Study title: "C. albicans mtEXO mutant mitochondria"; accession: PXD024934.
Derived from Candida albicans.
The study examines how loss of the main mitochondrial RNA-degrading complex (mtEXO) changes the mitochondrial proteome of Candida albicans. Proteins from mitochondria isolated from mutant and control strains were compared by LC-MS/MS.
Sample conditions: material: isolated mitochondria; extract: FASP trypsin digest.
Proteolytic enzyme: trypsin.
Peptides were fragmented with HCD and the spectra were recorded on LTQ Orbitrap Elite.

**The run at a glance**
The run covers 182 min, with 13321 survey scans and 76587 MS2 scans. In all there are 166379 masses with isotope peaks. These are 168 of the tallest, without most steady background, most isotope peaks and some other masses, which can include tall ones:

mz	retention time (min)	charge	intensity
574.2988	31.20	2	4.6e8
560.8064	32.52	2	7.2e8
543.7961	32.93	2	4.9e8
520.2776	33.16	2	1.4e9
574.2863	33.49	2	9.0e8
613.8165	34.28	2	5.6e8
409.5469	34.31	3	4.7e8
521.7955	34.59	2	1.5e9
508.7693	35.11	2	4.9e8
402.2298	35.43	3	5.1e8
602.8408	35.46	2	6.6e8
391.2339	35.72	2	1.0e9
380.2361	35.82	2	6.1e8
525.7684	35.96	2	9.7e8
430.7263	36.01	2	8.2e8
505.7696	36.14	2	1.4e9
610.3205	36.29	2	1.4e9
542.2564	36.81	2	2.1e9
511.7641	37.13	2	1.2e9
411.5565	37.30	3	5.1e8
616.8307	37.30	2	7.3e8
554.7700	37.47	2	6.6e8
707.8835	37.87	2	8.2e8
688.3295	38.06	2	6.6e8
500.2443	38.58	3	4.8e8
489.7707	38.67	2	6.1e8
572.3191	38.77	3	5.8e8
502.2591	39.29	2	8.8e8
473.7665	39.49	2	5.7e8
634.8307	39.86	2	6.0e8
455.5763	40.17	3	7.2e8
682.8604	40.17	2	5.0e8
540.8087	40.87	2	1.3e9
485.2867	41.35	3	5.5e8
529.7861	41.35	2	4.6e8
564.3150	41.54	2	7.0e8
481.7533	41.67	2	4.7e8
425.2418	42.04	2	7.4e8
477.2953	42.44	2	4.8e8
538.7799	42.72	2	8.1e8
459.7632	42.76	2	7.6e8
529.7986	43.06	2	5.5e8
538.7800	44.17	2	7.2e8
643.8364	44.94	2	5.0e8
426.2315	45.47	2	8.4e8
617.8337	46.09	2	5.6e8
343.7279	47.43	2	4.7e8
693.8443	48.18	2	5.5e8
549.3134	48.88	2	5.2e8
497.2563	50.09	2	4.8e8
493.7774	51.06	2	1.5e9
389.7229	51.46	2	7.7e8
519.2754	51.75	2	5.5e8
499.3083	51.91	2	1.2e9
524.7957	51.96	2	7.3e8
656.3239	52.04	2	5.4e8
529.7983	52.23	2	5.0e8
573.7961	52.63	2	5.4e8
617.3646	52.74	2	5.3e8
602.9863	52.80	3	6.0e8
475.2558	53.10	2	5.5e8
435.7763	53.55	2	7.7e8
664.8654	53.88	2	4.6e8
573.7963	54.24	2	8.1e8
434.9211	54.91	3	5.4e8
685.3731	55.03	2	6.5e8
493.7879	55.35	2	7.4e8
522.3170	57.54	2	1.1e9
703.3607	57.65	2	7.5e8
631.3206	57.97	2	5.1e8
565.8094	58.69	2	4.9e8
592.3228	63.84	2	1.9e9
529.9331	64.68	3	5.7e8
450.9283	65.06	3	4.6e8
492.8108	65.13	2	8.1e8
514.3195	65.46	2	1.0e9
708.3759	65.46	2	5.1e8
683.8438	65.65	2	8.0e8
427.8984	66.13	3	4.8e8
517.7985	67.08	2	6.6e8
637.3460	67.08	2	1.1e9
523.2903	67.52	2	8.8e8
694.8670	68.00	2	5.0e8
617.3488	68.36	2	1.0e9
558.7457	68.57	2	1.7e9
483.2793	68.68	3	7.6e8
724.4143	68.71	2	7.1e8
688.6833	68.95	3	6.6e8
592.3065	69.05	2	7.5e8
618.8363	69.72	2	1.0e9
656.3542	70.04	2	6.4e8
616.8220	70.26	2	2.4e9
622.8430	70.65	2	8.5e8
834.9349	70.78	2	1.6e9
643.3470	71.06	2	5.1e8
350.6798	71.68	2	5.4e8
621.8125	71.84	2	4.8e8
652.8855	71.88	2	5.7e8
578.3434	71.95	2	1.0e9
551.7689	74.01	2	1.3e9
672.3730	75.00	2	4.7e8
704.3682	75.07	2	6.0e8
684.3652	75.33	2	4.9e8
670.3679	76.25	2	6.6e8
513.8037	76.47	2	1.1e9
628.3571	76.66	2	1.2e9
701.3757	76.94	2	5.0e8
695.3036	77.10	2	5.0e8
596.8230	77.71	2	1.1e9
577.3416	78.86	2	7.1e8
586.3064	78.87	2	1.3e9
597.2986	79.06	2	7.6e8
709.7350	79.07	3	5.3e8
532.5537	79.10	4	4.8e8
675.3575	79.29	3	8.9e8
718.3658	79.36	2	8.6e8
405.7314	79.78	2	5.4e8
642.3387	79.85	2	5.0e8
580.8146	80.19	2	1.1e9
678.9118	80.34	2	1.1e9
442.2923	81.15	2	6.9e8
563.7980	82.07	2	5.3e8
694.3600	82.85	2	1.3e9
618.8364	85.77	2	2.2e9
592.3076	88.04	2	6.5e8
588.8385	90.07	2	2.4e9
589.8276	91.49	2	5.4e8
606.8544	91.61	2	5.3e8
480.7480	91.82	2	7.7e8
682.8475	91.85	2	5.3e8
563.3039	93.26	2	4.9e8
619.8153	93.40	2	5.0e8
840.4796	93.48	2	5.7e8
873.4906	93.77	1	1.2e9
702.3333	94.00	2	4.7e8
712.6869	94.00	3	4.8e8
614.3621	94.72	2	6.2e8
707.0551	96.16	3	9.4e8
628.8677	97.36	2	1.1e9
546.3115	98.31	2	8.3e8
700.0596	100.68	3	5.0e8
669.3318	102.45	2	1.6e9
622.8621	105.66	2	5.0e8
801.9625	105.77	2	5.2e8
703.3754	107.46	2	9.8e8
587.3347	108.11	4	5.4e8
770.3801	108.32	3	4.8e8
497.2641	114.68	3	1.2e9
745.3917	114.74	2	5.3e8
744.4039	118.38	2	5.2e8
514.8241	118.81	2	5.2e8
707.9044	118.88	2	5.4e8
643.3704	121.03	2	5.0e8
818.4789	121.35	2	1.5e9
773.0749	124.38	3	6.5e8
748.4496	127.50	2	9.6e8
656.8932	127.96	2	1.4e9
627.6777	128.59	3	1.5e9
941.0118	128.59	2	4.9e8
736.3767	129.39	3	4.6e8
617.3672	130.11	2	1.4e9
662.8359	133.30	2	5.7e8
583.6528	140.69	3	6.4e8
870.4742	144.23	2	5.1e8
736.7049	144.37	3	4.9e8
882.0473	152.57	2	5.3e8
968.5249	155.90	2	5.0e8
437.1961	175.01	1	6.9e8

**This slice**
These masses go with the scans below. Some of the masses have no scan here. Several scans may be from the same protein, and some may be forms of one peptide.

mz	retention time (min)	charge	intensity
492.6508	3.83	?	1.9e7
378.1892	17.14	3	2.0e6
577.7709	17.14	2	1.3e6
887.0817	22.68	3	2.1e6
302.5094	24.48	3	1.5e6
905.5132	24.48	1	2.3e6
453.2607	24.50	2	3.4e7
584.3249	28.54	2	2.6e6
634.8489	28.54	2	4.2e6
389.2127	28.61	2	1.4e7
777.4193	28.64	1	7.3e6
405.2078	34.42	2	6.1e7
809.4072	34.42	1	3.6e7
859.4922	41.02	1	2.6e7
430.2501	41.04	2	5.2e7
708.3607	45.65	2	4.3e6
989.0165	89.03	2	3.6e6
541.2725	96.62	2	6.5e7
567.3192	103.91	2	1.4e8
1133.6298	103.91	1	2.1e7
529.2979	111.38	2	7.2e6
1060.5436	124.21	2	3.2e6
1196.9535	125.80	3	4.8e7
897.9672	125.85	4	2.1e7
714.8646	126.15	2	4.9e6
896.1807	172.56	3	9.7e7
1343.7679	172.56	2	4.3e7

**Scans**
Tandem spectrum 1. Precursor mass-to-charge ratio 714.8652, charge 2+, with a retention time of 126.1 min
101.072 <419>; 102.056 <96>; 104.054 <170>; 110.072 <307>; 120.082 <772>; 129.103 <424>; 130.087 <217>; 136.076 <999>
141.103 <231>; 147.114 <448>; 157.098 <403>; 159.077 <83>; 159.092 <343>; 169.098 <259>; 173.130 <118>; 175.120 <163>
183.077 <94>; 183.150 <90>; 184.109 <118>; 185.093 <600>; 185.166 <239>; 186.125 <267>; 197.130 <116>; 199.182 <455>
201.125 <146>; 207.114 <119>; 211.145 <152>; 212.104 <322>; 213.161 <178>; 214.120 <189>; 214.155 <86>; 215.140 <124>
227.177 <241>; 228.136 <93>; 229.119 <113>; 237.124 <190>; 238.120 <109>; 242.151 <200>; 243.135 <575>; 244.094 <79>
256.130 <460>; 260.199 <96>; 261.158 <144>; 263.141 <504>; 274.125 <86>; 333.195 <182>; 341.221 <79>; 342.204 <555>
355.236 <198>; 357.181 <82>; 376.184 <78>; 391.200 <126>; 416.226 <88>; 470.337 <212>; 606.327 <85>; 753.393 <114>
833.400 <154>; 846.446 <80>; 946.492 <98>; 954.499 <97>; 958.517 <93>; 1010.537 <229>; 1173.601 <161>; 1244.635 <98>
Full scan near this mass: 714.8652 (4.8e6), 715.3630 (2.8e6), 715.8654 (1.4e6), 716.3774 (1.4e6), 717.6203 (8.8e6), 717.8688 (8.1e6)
Proposed sequence: SPAYGSIFSSVWK (confident)
From: Ubiquitin-binding TORC1 subunit (KOG1, Q5A2C3)
Matched peaks:
Y immonium	136.076
F immonium	120.082
b2	185.093
b3	256.130
y1	147.114
y1-18	129.103
a2	157.098
W immonium	159.092
y9	1010.537
y1-17	130.087
y2	333.195
y10	1173.601
y6	753.393
b3-18	238.120
y11	1244.635
a3	228.136
y5	606.327

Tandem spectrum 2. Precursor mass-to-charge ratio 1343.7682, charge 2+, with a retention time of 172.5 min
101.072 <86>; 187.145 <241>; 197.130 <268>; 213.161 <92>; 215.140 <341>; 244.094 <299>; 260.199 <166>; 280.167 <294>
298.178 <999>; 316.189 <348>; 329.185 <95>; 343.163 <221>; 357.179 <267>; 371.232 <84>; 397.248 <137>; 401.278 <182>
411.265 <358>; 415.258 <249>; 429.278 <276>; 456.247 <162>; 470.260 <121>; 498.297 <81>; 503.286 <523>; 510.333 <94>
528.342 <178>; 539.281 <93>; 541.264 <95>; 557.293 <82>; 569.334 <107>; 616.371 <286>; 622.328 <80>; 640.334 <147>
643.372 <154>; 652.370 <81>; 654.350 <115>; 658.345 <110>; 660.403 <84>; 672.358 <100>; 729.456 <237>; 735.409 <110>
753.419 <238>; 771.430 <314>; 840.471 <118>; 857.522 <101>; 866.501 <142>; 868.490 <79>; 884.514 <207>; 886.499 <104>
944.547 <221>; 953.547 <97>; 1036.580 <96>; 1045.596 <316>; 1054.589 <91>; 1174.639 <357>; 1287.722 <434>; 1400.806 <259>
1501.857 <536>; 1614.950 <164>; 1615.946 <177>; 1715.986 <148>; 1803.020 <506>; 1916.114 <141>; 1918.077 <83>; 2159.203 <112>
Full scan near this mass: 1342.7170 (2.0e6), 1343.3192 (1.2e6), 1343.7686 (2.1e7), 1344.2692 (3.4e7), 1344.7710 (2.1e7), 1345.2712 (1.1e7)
Proposed sequence: ITTIVDQISTLTLLETSQLINELK (confident)
From: Mitochondrial nucleoid protein (CAALFM_C207190CA, Q59Z25)
Matched peaks:
b3-18	298.178
y13	1501.857
y4	503.286
y16	1803.020
y11	1287.722
b4-18	411.265
y10	1174.639
b3	316.189
b2	215.140
y9	1045.596
b7	771.430
int DQ	244.094
y5	616.371
b4	429.278
b2-18	197.130
int DQI	357.179
y12	1400.806
int TTIV	415.258
a2	187.145
b7-18	753.419
y6	729.456
int VDQ	343.163
y8	944.547
b8	884.514
a4	401.278
b5	528.342
y14 isotope	1615.946
y2	260.199
y14	1614.950
int IVDQ	456.247
b6	643.372
y15	1715.986
b8-18	866.501
y17	1916.114
y19	2159.203
y7	857.522
int QIS	329.185
b5-18	510.333
int IV	213.161
b10-18	1054.589
Q immonium	101.072
y3-18	371.232

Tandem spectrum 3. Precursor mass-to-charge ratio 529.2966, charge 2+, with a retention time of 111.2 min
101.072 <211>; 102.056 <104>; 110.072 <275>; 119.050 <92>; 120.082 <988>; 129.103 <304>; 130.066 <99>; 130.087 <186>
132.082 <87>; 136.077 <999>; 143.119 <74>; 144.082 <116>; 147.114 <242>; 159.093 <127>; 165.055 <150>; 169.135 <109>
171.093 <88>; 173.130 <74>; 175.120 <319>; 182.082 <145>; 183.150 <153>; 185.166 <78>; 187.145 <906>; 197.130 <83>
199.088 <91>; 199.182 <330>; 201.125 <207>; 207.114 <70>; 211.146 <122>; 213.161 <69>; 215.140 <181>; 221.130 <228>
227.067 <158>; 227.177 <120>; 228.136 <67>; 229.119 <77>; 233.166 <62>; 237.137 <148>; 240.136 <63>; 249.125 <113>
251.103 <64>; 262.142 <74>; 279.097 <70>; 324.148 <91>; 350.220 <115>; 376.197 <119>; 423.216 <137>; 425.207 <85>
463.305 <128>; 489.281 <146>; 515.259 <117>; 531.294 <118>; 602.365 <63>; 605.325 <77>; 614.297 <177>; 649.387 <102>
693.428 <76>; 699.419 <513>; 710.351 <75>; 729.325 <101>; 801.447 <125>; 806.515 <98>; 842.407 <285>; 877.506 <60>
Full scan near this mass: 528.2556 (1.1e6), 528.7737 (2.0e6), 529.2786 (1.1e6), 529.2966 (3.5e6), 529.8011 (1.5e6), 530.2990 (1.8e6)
Proposed sequence: none found

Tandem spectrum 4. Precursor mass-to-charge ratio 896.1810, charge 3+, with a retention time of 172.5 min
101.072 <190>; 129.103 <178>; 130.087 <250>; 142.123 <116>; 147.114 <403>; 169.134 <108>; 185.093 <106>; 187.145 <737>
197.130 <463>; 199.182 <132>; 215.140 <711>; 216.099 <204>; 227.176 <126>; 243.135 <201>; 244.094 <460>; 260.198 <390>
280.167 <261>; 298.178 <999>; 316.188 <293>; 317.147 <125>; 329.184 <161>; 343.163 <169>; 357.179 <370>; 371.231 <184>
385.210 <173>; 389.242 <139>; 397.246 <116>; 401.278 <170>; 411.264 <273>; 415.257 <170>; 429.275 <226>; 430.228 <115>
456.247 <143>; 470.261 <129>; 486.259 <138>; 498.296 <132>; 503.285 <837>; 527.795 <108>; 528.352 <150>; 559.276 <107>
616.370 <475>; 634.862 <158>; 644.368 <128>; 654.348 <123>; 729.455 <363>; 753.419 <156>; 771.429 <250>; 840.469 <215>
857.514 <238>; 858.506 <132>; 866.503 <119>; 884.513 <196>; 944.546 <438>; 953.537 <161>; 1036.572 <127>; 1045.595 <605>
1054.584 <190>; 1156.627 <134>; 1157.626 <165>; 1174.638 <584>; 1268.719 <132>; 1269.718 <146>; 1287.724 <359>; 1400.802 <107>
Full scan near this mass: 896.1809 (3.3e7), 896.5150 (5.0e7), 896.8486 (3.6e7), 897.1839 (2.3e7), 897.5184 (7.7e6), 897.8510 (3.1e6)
The same neutral mass as scan 2, at another charge and at about the same time. Recurring here: scan 2's y5, y6, y7, y8, y9, y10, y11 and y12.
Proposed sequence: ITTIVDQISTLTLLETSQLINELK (confident)
From: Mitochondrial nucleoid protein (CAALFM_C207190CA, Q59Z25)
Matched peaks:
b3-18	298.178
y4	503.285
a2	187.145
b2	215.140
y9	1045.595
y10	1174.638
y5	616.370
b2-18	197.130
int DQ	244.094
y8	944.546
y1	147.114
y2	260.198
int DQI	357.179
y6	729.455
y11	1287.724
b3	316.188
b4-18	411.264
y1-17	130.087
b7	771.429
y7	857.514
b4	429.275
int SQ	216.099
int LE	243.135
b8	884.513
Q immonium	101.072
b10-18	1054.584
y3-18	371.231
y1-18	129.103
a4	401.278
int TTIV	415.257
int VDQ	343.163
y10-18 isotope	1157.626
int QIS	329.184
b9-18	953.537
b7-18	753.419
b12-18 isotope	1269.718
int IVDQ	456.247
y3	389.242
y4-17	486.259
y10-18	1156.627
int LL-28	199.182
y15^2+	858.506
b12-18	1268.719
int LINE	470.261
y11^2+	644.368
int LL	227.176
int TSQ	317.147
b8-18	866.503
y12	1400.802

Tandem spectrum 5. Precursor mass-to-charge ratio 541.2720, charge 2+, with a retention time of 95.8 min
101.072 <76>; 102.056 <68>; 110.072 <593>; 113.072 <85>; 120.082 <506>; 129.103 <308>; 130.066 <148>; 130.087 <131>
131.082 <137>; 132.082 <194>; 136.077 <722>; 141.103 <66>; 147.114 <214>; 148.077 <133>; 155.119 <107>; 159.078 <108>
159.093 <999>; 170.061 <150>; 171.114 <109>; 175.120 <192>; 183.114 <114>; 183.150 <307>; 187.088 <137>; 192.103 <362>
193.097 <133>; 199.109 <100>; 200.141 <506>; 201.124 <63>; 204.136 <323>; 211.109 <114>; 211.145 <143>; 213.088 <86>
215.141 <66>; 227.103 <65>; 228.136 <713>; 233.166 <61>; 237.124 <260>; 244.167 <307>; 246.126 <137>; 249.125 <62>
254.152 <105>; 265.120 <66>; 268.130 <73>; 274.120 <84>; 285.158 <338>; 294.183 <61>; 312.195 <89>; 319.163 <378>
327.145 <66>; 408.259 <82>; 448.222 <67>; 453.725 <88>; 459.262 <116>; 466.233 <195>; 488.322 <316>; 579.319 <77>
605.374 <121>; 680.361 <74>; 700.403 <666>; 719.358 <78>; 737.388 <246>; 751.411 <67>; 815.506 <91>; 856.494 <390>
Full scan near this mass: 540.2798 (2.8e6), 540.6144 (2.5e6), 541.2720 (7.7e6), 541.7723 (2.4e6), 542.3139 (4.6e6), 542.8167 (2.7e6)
Proposed sequence: unassigned

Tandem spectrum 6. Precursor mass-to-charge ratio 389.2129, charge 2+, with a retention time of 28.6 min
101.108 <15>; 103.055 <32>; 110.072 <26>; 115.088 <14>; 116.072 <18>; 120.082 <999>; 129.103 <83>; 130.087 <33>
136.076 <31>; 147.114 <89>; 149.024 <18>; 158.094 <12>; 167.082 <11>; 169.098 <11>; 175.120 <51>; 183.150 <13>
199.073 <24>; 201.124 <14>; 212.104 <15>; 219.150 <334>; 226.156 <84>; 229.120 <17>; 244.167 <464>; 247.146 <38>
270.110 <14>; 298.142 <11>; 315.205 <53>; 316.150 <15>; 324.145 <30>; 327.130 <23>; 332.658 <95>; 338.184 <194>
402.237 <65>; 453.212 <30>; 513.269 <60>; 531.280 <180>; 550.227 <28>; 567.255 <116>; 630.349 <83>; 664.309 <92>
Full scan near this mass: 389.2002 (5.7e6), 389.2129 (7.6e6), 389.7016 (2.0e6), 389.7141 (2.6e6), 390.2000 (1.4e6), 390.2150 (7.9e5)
Proposed sequence: FVESAPK (confident)
From: Mitochondrial nucleoid protein (CAALFM_C207190CA, Q59Z25)
Matched peaks:
F immonium	120.082
y2	244.167
a2	219.150
y5	531.280
y1	147.114
y2-18	226.156
y6	630.349
y1-18	129.103
y4	402.237
y5-18	513.269
y3	315.205
b2	247.146
y1-17	130.087
int VE	229.120
int VES	316.150
K immonium	101.108
int VE-28	201.124
int AP	169.098
int VES-18	298.142

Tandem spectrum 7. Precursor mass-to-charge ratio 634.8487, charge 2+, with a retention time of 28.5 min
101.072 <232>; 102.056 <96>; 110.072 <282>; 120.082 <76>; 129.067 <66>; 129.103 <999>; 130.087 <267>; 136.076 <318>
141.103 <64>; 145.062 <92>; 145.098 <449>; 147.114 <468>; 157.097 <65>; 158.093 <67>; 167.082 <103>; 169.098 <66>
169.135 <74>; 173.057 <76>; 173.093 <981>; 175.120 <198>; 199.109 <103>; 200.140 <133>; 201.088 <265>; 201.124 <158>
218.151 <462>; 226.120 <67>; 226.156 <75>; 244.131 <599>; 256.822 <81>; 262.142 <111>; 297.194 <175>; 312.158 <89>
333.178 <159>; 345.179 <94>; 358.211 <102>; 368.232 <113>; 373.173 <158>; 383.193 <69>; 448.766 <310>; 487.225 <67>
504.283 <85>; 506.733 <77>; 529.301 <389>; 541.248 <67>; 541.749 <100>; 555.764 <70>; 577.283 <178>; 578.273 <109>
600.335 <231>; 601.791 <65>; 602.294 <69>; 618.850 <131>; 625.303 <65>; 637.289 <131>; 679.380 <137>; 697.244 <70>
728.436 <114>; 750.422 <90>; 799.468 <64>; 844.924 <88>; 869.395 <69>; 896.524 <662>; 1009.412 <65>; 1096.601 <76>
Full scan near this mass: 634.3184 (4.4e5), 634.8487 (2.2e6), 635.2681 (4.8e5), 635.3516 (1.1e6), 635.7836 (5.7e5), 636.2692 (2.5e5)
Proposed sequence: TAAEPAKAPVDAK (confident)
From: Mitochondrial nucleoid protein (CAALFM_C207190CA, Q59Z25)
Matched peaks:
y1-18	129.103
b2	173.093
y9	896.524
b3	244.131
y1	147.114
y2	218.151
a2	145.098
y5	529.301
y9^2+	448.766
y1-17	130.087
int AE	201.088
y6	600.335
int PAK	297.194
y3	333.178
b4	373.173
y2-17	201.124
y2-18	200.140
y7	728.436
int PAKA	368.232
E immonium	102.056
a4	345.179
int PVD	312.158
y10-18^2+	504.283
y11	1096.601
int APVD	383.193
b3-18	226.120
int PA	169.098
y8	799.468
int PA-28	141.103

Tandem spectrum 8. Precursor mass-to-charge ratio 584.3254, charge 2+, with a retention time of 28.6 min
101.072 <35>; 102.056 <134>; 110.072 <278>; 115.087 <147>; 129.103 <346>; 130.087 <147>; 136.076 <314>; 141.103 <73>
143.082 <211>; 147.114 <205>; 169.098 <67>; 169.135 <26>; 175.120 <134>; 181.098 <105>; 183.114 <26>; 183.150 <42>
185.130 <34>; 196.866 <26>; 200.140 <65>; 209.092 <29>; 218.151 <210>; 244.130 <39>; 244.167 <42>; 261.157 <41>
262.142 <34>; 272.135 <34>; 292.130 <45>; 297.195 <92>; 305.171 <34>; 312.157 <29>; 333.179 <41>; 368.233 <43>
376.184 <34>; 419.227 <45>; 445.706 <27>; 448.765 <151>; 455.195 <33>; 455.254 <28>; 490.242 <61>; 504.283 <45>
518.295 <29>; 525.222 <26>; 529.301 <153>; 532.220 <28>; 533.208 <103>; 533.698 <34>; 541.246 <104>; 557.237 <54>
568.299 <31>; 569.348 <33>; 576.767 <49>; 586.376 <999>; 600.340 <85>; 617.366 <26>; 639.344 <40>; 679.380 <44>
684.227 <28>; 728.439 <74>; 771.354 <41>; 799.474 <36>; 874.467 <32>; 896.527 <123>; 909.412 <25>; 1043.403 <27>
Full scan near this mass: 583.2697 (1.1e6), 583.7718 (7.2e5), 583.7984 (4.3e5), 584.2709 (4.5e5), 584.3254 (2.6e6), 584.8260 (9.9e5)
Relative to scan 7, this peptide measures about 101.05 Da lighter. The two peak together, so the shorter may have broken off the longer in the ion source. Recurring here: that scan's y2, y3, y5, y6, y7, y8, y9 and y9^2+. Moved by the same mass: that scan's b3 to 143.082 (b2 here).
Proposed sequence: AAEPAKAPVDAK (confident)
From: Mitochondrial nucleoid protein (CAALFM_C207190CA, Q59Z25)
Matched peaks:
y1-18	129.103
b2	143.082
y2	218.151
y1	147.114
y5	529.301
y9^2+	448.765
a2	115.087
y1-17	130.087
E immonium	102.056
y9	896.527
int PAK	297.195
y6	600.340
y7	728.439
y2-18	200.140
y10-18^2+	504.283
int PAKA	368.233
y3	333.179
b7	639.344
a3	244.130
y8	799.474
int PVD	312.157

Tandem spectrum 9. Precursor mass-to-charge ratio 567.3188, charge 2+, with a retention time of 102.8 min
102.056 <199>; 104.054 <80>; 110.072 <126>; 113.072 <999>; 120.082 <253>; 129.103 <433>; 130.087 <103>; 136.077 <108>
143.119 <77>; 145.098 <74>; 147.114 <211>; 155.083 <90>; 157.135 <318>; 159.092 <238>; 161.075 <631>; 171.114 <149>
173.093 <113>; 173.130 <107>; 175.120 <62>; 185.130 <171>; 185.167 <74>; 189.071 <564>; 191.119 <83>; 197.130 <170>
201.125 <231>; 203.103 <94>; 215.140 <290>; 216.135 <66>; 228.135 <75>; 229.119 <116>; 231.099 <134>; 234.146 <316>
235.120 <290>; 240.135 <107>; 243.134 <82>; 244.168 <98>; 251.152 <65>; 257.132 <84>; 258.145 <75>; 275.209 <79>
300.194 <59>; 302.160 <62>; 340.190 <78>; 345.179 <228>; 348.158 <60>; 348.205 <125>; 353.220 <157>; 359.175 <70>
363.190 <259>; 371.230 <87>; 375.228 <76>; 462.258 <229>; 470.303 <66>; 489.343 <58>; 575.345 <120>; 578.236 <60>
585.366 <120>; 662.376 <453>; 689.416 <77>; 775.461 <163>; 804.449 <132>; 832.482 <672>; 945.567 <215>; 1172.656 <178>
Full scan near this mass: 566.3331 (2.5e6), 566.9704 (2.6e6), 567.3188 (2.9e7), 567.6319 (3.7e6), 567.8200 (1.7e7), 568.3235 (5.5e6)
Proposed sequence: GMLGLSLVESK (confident)
From: Mitochondrial nucleoid protein (CAALFM_C207190CA, Q59Z25)
Matched peaks:
y8	832.482
a2	161.075
b2	189.071
y6	662.376
y1-18	129.103
y2	234.146
y3	363.190
y4	462.258
y3-18	345.179
y9	945.567
y1	147.114
E immonium	102.056
y7	775.461
y5	575.345
int GLS-18	240.135
y1-17	130.087
int LGLS	371.230
M immonium	104.054
int GLS	258.145
b4	359.175
y2-18	216.135
int SLV	300.194

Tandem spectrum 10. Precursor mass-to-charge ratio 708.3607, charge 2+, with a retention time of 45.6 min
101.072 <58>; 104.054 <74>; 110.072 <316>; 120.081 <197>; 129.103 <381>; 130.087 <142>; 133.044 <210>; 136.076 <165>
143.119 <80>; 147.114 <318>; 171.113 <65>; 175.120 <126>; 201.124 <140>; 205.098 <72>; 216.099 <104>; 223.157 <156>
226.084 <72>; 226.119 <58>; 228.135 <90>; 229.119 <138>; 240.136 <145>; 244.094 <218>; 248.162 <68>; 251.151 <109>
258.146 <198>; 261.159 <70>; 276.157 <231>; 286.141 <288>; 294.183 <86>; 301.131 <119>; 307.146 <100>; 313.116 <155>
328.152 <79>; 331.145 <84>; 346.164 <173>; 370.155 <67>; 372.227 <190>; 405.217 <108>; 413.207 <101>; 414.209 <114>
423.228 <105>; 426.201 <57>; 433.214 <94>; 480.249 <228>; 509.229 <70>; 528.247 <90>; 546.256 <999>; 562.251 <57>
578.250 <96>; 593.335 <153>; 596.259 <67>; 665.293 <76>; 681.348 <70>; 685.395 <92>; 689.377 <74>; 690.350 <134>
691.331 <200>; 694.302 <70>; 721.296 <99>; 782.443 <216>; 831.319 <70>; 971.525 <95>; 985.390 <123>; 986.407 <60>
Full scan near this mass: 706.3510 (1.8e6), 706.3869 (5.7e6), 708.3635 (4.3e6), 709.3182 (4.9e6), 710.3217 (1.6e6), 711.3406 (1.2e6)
Proposed sequence: NESIIQETQPQK picked at isotope +1 (tentative) / NESIIQ(deam)ETQPQK (doubtful) / NESIIQETQ(deam)PQK (doubtful)
Deamidation and a 13C precursor both add about 1 Da.
From: Ubiquitin-binding TORC1 subunit (KOG1, Q5A2C3), if the peptide is right
Matched peaks, assuming the first:
y1-18	129.103
y1	147.114
b2	244.094
y2-17	258.146
y3	372.227
b3-18	313.116
y1-17	130.087
a2	216.099
y8	971.525
b2-18	226.084
Q immonium	101.072
b4-18	426.201

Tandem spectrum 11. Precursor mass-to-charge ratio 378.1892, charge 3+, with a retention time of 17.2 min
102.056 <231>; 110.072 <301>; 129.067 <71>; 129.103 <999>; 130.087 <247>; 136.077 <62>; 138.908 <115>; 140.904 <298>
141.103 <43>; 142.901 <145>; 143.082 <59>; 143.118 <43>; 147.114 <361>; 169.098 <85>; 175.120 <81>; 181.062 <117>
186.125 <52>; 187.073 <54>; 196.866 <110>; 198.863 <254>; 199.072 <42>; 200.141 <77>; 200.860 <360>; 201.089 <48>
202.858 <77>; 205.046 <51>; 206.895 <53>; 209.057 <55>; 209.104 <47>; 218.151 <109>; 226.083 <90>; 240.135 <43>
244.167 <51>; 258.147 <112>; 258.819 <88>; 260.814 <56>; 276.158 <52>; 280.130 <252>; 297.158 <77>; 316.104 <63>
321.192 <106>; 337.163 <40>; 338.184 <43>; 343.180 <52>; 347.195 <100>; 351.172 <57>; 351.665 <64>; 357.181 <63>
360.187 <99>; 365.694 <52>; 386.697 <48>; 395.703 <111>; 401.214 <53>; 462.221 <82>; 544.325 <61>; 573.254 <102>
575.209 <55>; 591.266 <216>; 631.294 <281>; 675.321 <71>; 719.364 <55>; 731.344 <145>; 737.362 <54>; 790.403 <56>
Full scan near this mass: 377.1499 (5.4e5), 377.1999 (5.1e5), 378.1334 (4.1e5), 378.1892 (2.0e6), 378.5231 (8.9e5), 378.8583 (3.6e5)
Proposed sequence: ENVAKEDAEK (confident)
From: Mitochondrial nucleoid protein (CAALFM_C207190CA, Q59Z25)
Matched peaks:
y1-18	129.103
y1	147.114
y1-17	130.087
a1	102.056
y5	591.266
y2-18	258.147
y7^2+	395.703
y5-18	573.254
y3	347.195
y6^2+	360.187
b2-18	226.083
y4	462.221
y6-17^2+	351.665
y7	790.403
y6	719.364
y2	276.158
y7-18^2+	386.697

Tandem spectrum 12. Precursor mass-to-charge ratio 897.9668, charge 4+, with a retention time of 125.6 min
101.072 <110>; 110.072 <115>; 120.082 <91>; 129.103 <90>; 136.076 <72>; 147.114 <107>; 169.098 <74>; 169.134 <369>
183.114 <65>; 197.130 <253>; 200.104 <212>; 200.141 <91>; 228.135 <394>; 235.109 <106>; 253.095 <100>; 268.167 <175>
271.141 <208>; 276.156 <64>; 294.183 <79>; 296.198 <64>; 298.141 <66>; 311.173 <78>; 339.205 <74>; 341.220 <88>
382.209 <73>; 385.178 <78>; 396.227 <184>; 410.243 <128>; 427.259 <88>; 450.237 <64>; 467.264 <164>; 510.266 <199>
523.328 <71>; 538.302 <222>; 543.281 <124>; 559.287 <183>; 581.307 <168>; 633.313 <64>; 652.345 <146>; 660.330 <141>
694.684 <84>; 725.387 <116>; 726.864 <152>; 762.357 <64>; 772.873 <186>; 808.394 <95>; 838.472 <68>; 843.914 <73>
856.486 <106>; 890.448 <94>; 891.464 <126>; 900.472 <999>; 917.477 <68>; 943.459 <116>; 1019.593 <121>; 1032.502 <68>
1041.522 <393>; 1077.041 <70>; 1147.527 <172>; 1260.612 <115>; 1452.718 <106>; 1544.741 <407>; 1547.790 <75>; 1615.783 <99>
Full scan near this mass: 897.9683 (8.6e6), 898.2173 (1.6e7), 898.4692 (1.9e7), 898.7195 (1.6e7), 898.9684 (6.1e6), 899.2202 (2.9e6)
Proposed sequence: LNISDISLPVGGAQAAPVAQAAPAEEEVKEEVEEK (fairly confident)
From: Mitochondrial nucleoid protein (CAALFM_C207190CA, Q59Z25)
Matched peaks:
y13	1544.741
b2	228.135
y19^2+	1041.522
int PVAQAA	538.302
int AQA	271.141
y13^2+	772.873
int PVAQ	396.227
int APV	268.167
int PVAQA	467.264
b4-18	410.243
b5	543.281
b7-18	725.387
y17^2+	943.459
y25-17^2+	1260.612
Q immonium	101.072
y1	147.114
b8	856.486
y14	1615.783
y14^2+	808.394
y7	890.448
a2	200.141
y1-18	129.103
b3	341.220
y19^3+	694.684
int PVGG	311.173
int AAPV	339.205
y15^2+	843.914
int PVGGA	382.209
y20^2+	1077.041
b8-18	838.472
int PAE	298.141
y6	762.357
y5	633.313
y2	276.156

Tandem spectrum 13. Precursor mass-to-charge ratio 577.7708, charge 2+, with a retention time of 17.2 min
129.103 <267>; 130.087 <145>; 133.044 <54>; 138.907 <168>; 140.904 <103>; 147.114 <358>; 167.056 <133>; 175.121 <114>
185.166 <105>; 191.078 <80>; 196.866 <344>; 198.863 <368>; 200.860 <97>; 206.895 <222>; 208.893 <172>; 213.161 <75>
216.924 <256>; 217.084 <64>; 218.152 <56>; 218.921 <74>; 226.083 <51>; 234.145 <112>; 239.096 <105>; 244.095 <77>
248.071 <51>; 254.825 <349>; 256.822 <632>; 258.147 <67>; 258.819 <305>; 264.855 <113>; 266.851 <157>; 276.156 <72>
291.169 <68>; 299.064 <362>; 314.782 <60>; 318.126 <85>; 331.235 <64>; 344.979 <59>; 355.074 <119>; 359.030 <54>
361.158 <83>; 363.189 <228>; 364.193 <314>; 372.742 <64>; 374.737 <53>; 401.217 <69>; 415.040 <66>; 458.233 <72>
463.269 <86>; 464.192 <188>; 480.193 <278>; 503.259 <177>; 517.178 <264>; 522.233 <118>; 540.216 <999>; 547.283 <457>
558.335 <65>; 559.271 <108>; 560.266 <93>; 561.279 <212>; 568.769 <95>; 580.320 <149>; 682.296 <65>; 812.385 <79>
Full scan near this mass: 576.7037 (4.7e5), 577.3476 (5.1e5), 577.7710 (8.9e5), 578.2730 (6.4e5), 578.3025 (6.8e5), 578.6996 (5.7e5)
Proposed sequence: ENVAKEDAEK plus a sodium ion in place of a proton (+21.982 Da), site not determined (tentative)
From: Mitochondrial nucleoid protein (CAALFM_C207190CA, Q59Z25), if the peptide is right
Matched peaks:
y1	147.114
y1-18	129.103
y1-17	130.087
p-18^2+	568.769
y7	812.385
b2	244.095
y2	276.156
y2-18	258.147
b2-18	226.083

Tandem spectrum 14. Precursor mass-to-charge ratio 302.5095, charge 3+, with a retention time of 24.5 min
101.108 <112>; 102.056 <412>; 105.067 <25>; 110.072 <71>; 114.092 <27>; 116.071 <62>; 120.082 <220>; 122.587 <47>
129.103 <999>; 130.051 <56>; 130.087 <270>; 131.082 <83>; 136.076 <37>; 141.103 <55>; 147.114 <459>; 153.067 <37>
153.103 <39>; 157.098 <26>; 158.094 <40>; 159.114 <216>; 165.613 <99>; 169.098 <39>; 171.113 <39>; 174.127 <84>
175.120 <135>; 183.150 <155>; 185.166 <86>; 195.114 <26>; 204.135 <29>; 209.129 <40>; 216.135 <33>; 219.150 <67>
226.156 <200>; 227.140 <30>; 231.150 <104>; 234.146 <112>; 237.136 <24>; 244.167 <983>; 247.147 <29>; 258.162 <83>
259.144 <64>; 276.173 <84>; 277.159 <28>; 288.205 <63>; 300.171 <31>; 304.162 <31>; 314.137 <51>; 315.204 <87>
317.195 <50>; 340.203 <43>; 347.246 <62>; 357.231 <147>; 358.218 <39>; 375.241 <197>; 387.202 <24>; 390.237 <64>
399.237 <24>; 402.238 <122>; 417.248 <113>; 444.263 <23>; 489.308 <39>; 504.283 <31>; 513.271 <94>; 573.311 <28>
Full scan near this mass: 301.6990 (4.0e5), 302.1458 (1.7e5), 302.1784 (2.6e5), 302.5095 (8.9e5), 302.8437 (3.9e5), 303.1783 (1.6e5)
Relative to scan 6, this peptide measures about 128.10 Da heavier. The peaks in common include that scan's y1, y2, y3 and y4. Moved by the same mass: scan 6's b2 to 375.241 (b3 here).
Proposed sequence: KFVESAPK (confident)
From: Mitochondrial nucleoid protein (CAALFM_C207190CA, Q59Z25)
Matched peaks:
y1-18	129.103
y2	244.167
y1	147.114
E immonium	102.056
y1-17	130.087
F immonium	120.082
y2-18	226.156
b3	375.241
b3-18	357.231
y4	402.238
a1	101.108
y5-18	513.271
y3	315.204
b2	276.173
b2-18	258.162
int FV-28	219.150
b2-17	259.144
a3	347.246
int AP-28	141.103
y2^2+	122.587
int AP	169.098
b3-17	358.218
b4	504.283
y2-17	227.140
int FV	247.147
b5-18	573.311

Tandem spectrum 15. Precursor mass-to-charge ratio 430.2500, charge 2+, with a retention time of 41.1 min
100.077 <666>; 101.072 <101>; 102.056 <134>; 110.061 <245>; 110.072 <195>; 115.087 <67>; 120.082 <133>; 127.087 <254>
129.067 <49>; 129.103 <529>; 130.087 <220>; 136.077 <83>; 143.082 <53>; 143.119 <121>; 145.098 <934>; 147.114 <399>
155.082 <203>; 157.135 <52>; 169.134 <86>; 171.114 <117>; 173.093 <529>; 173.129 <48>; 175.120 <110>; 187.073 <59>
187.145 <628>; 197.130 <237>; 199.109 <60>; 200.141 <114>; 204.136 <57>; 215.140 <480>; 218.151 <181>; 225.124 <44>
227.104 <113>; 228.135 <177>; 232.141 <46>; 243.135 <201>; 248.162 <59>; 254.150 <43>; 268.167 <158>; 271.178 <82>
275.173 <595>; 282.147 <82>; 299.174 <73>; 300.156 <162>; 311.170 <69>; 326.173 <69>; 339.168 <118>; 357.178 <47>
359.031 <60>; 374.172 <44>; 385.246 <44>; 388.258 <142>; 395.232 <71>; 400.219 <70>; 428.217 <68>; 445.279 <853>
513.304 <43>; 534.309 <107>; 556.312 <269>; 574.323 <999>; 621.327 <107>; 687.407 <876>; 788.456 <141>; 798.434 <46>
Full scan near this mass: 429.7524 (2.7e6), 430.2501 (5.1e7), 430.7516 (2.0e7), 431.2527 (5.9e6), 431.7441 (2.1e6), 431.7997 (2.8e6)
Proposed sequence: ATLEGLGAK (confident)
From: Mitochondrial nucleoid protein (CAALFM_C207190CA, Q59Z25)
Matched peaks:
y6	574.323
a2	145.098
y7	687.407
y5	445.279
int TL-28	187.145
y3	275.173
b2	173.093
y1-18	129.103
int TL	215.140
y1	147.114
y6-18	556.312
int TL-18	197.130
y1-17	130.087
b2-18	155.082
int LE	243.135
y2	218.151
int GLG	228.135
int LEG	300.156
b3-18	268.167
y4	388.258
y8	788.456
E immonium	102.056
int GL-28	143.119
int GL	171.114
y2-18	200.141
int GA-28	101.072
int LEG-18	282.147
int GLGA	299.174
int EG	187.073
int GA	129.067
int EGLG	357.178
int LE-18	225.124

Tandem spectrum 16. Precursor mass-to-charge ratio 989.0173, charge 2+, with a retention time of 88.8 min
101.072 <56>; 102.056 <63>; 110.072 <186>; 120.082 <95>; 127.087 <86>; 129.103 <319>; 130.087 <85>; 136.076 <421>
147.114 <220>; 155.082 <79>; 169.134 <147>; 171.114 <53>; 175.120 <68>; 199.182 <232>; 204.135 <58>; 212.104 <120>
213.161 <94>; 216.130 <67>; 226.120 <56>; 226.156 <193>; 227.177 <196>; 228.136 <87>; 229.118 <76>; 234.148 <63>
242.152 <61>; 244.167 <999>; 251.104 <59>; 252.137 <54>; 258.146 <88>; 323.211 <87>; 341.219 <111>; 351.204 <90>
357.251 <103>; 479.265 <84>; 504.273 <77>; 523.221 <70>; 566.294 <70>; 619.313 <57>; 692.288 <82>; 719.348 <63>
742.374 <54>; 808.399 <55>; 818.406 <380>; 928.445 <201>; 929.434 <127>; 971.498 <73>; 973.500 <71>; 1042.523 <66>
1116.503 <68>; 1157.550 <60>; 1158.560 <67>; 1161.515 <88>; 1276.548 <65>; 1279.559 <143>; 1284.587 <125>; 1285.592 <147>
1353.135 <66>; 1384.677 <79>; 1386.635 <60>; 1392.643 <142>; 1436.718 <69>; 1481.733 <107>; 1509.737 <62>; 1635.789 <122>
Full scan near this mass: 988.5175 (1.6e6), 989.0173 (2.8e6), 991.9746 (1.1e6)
Proposed sequence: ILNPGPVQSNYGSEYIPK picked at isotope +1 (confident)
From: Ubiquitin-binding TORC1 subunit (KOG1, Q5A2C3)
Matched peaks:
y2	244.167
Y immonium	136.076
y15^2+	818.406
y1-18	129.103
a2	199.182
y1	147.114
b2	227.177
y2-18	226.156
y15	1635.789
int NP	212.104
b3	341.219
y13	1481.733
y3	357.251
int PGPV	351.204
b3-18	323.211
int LN	228.136
int PG-28	127.087
y1-17	130.087
int PGPVQ	479.265
int PG	155.082
y12	1384.677
int PGPVQS	566.294
y10 isotope	1158.560
E immonium	102.056
y10	1157.550
Q immonium	101.072
int PGP	252.137

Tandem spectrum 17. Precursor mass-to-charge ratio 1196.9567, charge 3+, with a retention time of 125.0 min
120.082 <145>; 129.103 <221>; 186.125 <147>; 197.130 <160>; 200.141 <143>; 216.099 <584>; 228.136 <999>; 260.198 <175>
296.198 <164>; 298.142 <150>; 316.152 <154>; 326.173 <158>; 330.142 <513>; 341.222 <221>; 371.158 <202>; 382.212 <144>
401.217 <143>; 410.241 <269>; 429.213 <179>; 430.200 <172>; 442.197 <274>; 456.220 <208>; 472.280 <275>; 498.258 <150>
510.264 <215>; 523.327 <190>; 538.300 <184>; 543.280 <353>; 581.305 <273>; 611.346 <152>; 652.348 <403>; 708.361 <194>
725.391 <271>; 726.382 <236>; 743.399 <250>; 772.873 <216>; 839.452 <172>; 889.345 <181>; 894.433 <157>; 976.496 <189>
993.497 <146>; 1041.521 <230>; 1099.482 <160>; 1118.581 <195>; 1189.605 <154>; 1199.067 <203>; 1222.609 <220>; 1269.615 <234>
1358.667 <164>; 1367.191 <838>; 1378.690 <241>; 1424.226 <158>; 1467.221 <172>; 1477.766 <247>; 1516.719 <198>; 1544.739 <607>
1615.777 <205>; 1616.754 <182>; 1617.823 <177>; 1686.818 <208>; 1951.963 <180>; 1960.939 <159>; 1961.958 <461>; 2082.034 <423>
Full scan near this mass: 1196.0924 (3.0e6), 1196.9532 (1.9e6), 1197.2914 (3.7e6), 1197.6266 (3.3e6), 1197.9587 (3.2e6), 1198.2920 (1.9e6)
The same neutral mass as scan 12, at another charge. The peaks in common include that scan's b2, b3, b5, y13, y13^2+, y14 and y19^2+.
Proposed sequence: LNISDISLPVGGAQAAPVAQAAPAEEEVKEEVEEK (fairly confident)
From: Mitochondrial nucleoid protein (CAALFM_C207190CA, Q59Z25)
Matched peaks:
b2	228.136
y27^2+	1367.191
y13	1544.739
y19	2082.034
b5	543.280
b7-18	725.391
b4-18	410.241
b7	743.399
y19^2+	1041.521
y1-18	129.103
b3	341.222
y13^2+	772.873
y15	1686.818
y14	1615.777
int PVAQAA	538.300
b8-17	839.452
y27-17^2+	1358.667
int ISD	316.152
int PAE	298.142
int PVGGA	382.212
a2	200.141

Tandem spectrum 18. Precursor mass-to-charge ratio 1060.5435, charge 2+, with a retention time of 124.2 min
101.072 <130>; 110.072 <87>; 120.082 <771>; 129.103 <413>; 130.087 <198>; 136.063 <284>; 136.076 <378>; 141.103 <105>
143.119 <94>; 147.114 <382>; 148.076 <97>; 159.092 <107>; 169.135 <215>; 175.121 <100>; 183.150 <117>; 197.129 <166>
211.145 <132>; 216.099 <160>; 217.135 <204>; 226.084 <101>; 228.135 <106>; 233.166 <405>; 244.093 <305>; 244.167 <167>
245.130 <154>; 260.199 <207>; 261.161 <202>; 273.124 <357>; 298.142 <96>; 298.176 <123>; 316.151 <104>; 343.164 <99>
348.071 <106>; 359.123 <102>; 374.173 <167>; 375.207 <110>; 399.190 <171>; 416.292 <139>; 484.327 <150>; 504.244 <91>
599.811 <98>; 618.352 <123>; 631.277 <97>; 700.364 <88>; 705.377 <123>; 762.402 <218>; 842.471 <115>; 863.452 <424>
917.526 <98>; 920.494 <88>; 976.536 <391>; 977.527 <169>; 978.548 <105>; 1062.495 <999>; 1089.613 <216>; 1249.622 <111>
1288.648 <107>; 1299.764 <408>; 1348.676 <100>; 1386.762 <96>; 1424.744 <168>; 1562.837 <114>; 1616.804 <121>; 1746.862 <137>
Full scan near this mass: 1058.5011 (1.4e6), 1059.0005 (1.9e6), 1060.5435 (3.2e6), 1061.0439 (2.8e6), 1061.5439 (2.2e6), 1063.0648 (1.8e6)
Proposed sequence: FLNEDDSPLLLTGSSDGVIK (confident)
From: Ubiquitin-binding TORC1 subunit (KOG1, Q5A2C3)
Matched peaks:
F immonium	120.082
y9	863.452
y1-18	129.103
y13	1299.764
a2	233.166
y10	976.536
y1	147.114
y8	762.402
y11	1089.613
y2	260.199
b2	261.161
y1-17	130.087
y4	416.292
int SPL	298.176
y6	618.352
y7	705.377
b3	375.207
int NED	359.123
y14	1386.762
b4	504.244

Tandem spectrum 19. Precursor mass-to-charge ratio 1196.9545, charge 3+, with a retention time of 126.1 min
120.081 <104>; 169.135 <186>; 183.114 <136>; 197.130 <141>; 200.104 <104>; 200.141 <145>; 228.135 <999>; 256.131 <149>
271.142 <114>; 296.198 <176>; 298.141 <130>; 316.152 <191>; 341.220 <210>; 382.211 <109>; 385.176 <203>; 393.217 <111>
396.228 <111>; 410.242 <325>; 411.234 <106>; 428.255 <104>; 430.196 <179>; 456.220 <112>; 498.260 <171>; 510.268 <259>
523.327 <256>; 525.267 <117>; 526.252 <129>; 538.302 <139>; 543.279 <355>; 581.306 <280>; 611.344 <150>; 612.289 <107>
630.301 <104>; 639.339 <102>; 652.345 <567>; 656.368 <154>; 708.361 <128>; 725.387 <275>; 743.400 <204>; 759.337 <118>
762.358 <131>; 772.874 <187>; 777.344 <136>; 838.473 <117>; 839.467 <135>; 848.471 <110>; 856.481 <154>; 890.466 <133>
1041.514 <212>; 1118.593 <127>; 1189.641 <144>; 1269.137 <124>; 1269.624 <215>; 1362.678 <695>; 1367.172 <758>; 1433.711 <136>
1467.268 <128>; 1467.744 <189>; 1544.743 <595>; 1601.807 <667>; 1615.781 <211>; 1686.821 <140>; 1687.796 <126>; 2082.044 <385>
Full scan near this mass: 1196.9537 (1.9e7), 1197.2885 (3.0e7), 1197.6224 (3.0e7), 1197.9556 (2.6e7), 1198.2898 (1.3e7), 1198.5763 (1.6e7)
The same neutral mass as scan 12, in a different charge state and at about the same time. Recurring here: that scan's b5, b8, y6, y7, y13, y13^2+, y14 and y19^2+.
Proposed sequence: LNISDISLPVGGAQAAPVAQAAPAEEEVKEEVEEK (fairly confident)
From: Mitochondrial nucleoid protein (CAALFM_C207190CA, Q59Z25)
Matched peaks:
b2	228.135
y27^2+	1367.172
y13	1544.743
y19	2082.044
b5	543.279
b4-18	410.242
b7-18	725.387
int PVGGAQ	510.268
y19^2+	1041.514
y14	1615.781
b3	341.220
b7	743.400
int ISD	316.152
y13^2+	772.874
int PV-28	169.135
int NISD	430.196
b8	856.481
b6	656.368
a2	200.141
int PV	197.130
y15	1686.821
int PVAQAA	538.302
b8-17	839.467
y7	890.466
y6	762.358
int PAE	298.141
b5-17	526.252
y29^2+	1467.268
y25^2+	1269.137
b8-18	838.473
b5-18	525.267
int AQA	271.142
int PVAQ	396.228
int PVGGA	382.211
b4-17	411.234
int AQ	200.104
b4	428.255
b6-17	639.339

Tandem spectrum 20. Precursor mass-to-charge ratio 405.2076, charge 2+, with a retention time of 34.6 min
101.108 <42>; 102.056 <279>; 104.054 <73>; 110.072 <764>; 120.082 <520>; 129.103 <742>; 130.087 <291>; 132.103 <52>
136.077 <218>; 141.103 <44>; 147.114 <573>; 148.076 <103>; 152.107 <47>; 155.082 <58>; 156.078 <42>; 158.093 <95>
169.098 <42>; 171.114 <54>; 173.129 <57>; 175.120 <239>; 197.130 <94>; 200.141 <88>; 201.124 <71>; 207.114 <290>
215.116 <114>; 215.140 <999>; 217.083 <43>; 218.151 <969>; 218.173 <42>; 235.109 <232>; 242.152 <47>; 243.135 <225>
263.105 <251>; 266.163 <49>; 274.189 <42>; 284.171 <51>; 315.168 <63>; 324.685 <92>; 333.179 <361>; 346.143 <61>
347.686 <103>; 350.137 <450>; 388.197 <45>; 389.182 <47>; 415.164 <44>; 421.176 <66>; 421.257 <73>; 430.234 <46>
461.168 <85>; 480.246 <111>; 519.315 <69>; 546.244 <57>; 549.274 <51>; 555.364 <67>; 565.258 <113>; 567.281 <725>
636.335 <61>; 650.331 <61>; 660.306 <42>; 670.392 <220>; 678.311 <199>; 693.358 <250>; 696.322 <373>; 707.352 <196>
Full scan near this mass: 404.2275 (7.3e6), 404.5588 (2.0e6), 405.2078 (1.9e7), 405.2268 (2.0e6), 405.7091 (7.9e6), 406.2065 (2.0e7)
Proposed sequence: LESFDAK (confident)
From: Mitochondrial nucleoid protein (CAALFM_C207190CA, Q59Z25)
Matched peaks:
a2	215.140
y2	218.151
y1-18	129.103
y5	567.281
y1	147.114
F immonium	120.082
int SFD	350.137
y6	696.322
y3	333.179
y1-17	130.087
int SF-28	207.114
E immonium	102.056
int FD	263.105
int SF	235.109
b2	243.135
y6-18	678.311
y4	480.246
y2-18	200.141
y2-17	201.124
int SFDA	421.176
y3-18	315.168
y5-18	549.274
int ES	217.083
K immonium	101.108

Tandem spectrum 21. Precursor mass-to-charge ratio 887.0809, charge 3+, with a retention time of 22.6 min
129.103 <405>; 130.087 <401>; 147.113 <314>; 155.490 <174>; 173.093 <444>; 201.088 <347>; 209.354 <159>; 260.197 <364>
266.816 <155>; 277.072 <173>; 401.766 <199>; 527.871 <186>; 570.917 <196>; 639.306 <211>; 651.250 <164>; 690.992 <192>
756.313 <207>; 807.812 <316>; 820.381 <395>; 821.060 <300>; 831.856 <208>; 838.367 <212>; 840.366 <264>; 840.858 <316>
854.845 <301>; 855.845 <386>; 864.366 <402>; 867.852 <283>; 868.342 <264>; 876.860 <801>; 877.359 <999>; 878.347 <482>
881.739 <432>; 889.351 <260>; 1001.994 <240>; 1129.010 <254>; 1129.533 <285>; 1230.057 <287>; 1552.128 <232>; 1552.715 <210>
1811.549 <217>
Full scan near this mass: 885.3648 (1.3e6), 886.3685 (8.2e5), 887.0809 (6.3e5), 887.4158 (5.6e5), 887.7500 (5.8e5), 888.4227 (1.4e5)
Proposed sequence: none found

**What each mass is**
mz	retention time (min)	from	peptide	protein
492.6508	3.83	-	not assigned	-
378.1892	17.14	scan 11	ENVAKEDAEK	Mitochondrial nucleoid protein (Q59Z25)
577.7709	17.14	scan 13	ENVAKEDAEK plus a sodium ion in place of a proton (+21.982 Da), site not determined (only a guess)	Mitochondrial nucleoid protein (Q59Z25), if the peptide is right
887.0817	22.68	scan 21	not assigned	-
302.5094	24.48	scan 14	KFVESAPK	Mitochondrial nucleoid protein (Q59Z25)
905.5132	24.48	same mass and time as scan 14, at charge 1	KFVESAPK	Mitochondrial nucleoid protein (Q59Z25)
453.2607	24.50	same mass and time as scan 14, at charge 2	KFVESAPK	Mitochondrial nucleoid protein (Q59Z25)
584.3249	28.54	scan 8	AAEPAKAPVDAK	Mitochondrial nucleoid protein (Q59Z25)
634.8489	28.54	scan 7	TAAEPAKAPVDAK	Mitochondrial nucleoid protein (Q59Z25)
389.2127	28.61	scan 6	FVESAPK	Mitochondrial nucleoid protein (Q59Z25)
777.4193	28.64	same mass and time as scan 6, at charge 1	FVESAPK	Mitochondrial nucleoid protein (Q59Z25)
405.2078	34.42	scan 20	LESFDAK	Mitochondrial nucleoid protein (Q59Z25)
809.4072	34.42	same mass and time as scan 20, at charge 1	LESFDAK	Mitochondrial nucleoid protein (Q59Z25)
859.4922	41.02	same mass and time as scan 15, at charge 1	ATLEGLGAK	Mitochondrial nucleoid protein (Q59Z25)
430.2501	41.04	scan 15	ATLEGLGAK	Mitochondrial nucleoid protein (Q59Z25)
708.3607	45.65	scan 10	NESIIQETQPQK picked at isotope +1 (only a guess)	KOG1, if the peptide is right
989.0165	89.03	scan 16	ILNPGPVQSNYGSEYIPK picked at isotope +1	KOG1
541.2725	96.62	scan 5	not assigned	-
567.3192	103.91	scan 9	GMLGLSLVESK	Mitochondrial nucleoid protein (Q59Z25)
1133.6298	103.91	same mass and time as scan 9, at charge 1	GMLGLSLVESK	Mitochondrial nucleoid protein (Q59Z25)
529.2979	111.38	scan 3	not assigned	-
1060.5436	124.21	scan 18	FLNEDDSPLLLTGSSDGVIK	KOG1
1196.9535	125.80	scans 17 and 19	LNISDISLPVGGAQAAPVAQAAPAEEEVKEEVEEK	Mitochondrial nucleoid protein (Q59Z25)
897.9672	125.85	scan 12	LNISDISLPVGGAQAAPVAQAAPAEEEVKEEVEEK	Mitochondrial nucleoid protein (Q59Z25)
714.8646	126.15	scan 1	SPAYGSIFSSVWK	KOG1
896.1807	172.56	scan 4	ITTIVDQISTLTLLETSQLINELK	Mitochondrial nucleoid protein (Q59Z25)
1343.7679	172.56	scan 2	ITTIVDQISTLTLLETSQLINELK	Mitochondrial nucleoid protein (Q59Z25)

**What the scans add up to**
- Scans 1, 16 and 18: 3 peptides of Ubiquitin-binding TORC1 subunit (KOG1, Q5A2C3). These scans cover residues 820-832, 985-1002 and 1141-1160 of its 1432 residues. Scan 10 may belong here too.
- Scans 2, 4, 6, 7, 8, 9, 11, 12, 14, 15, 17, 19 and 20: 10 peptides of Mitochondrial nucleoid protein (CAALFM_C207190CA, Q59Z25). These scans cover residues 31-67, 70-104, 111-117, 128-146, 150-159 and 162-170 of its 174 residues. Scan 13 may belong here too.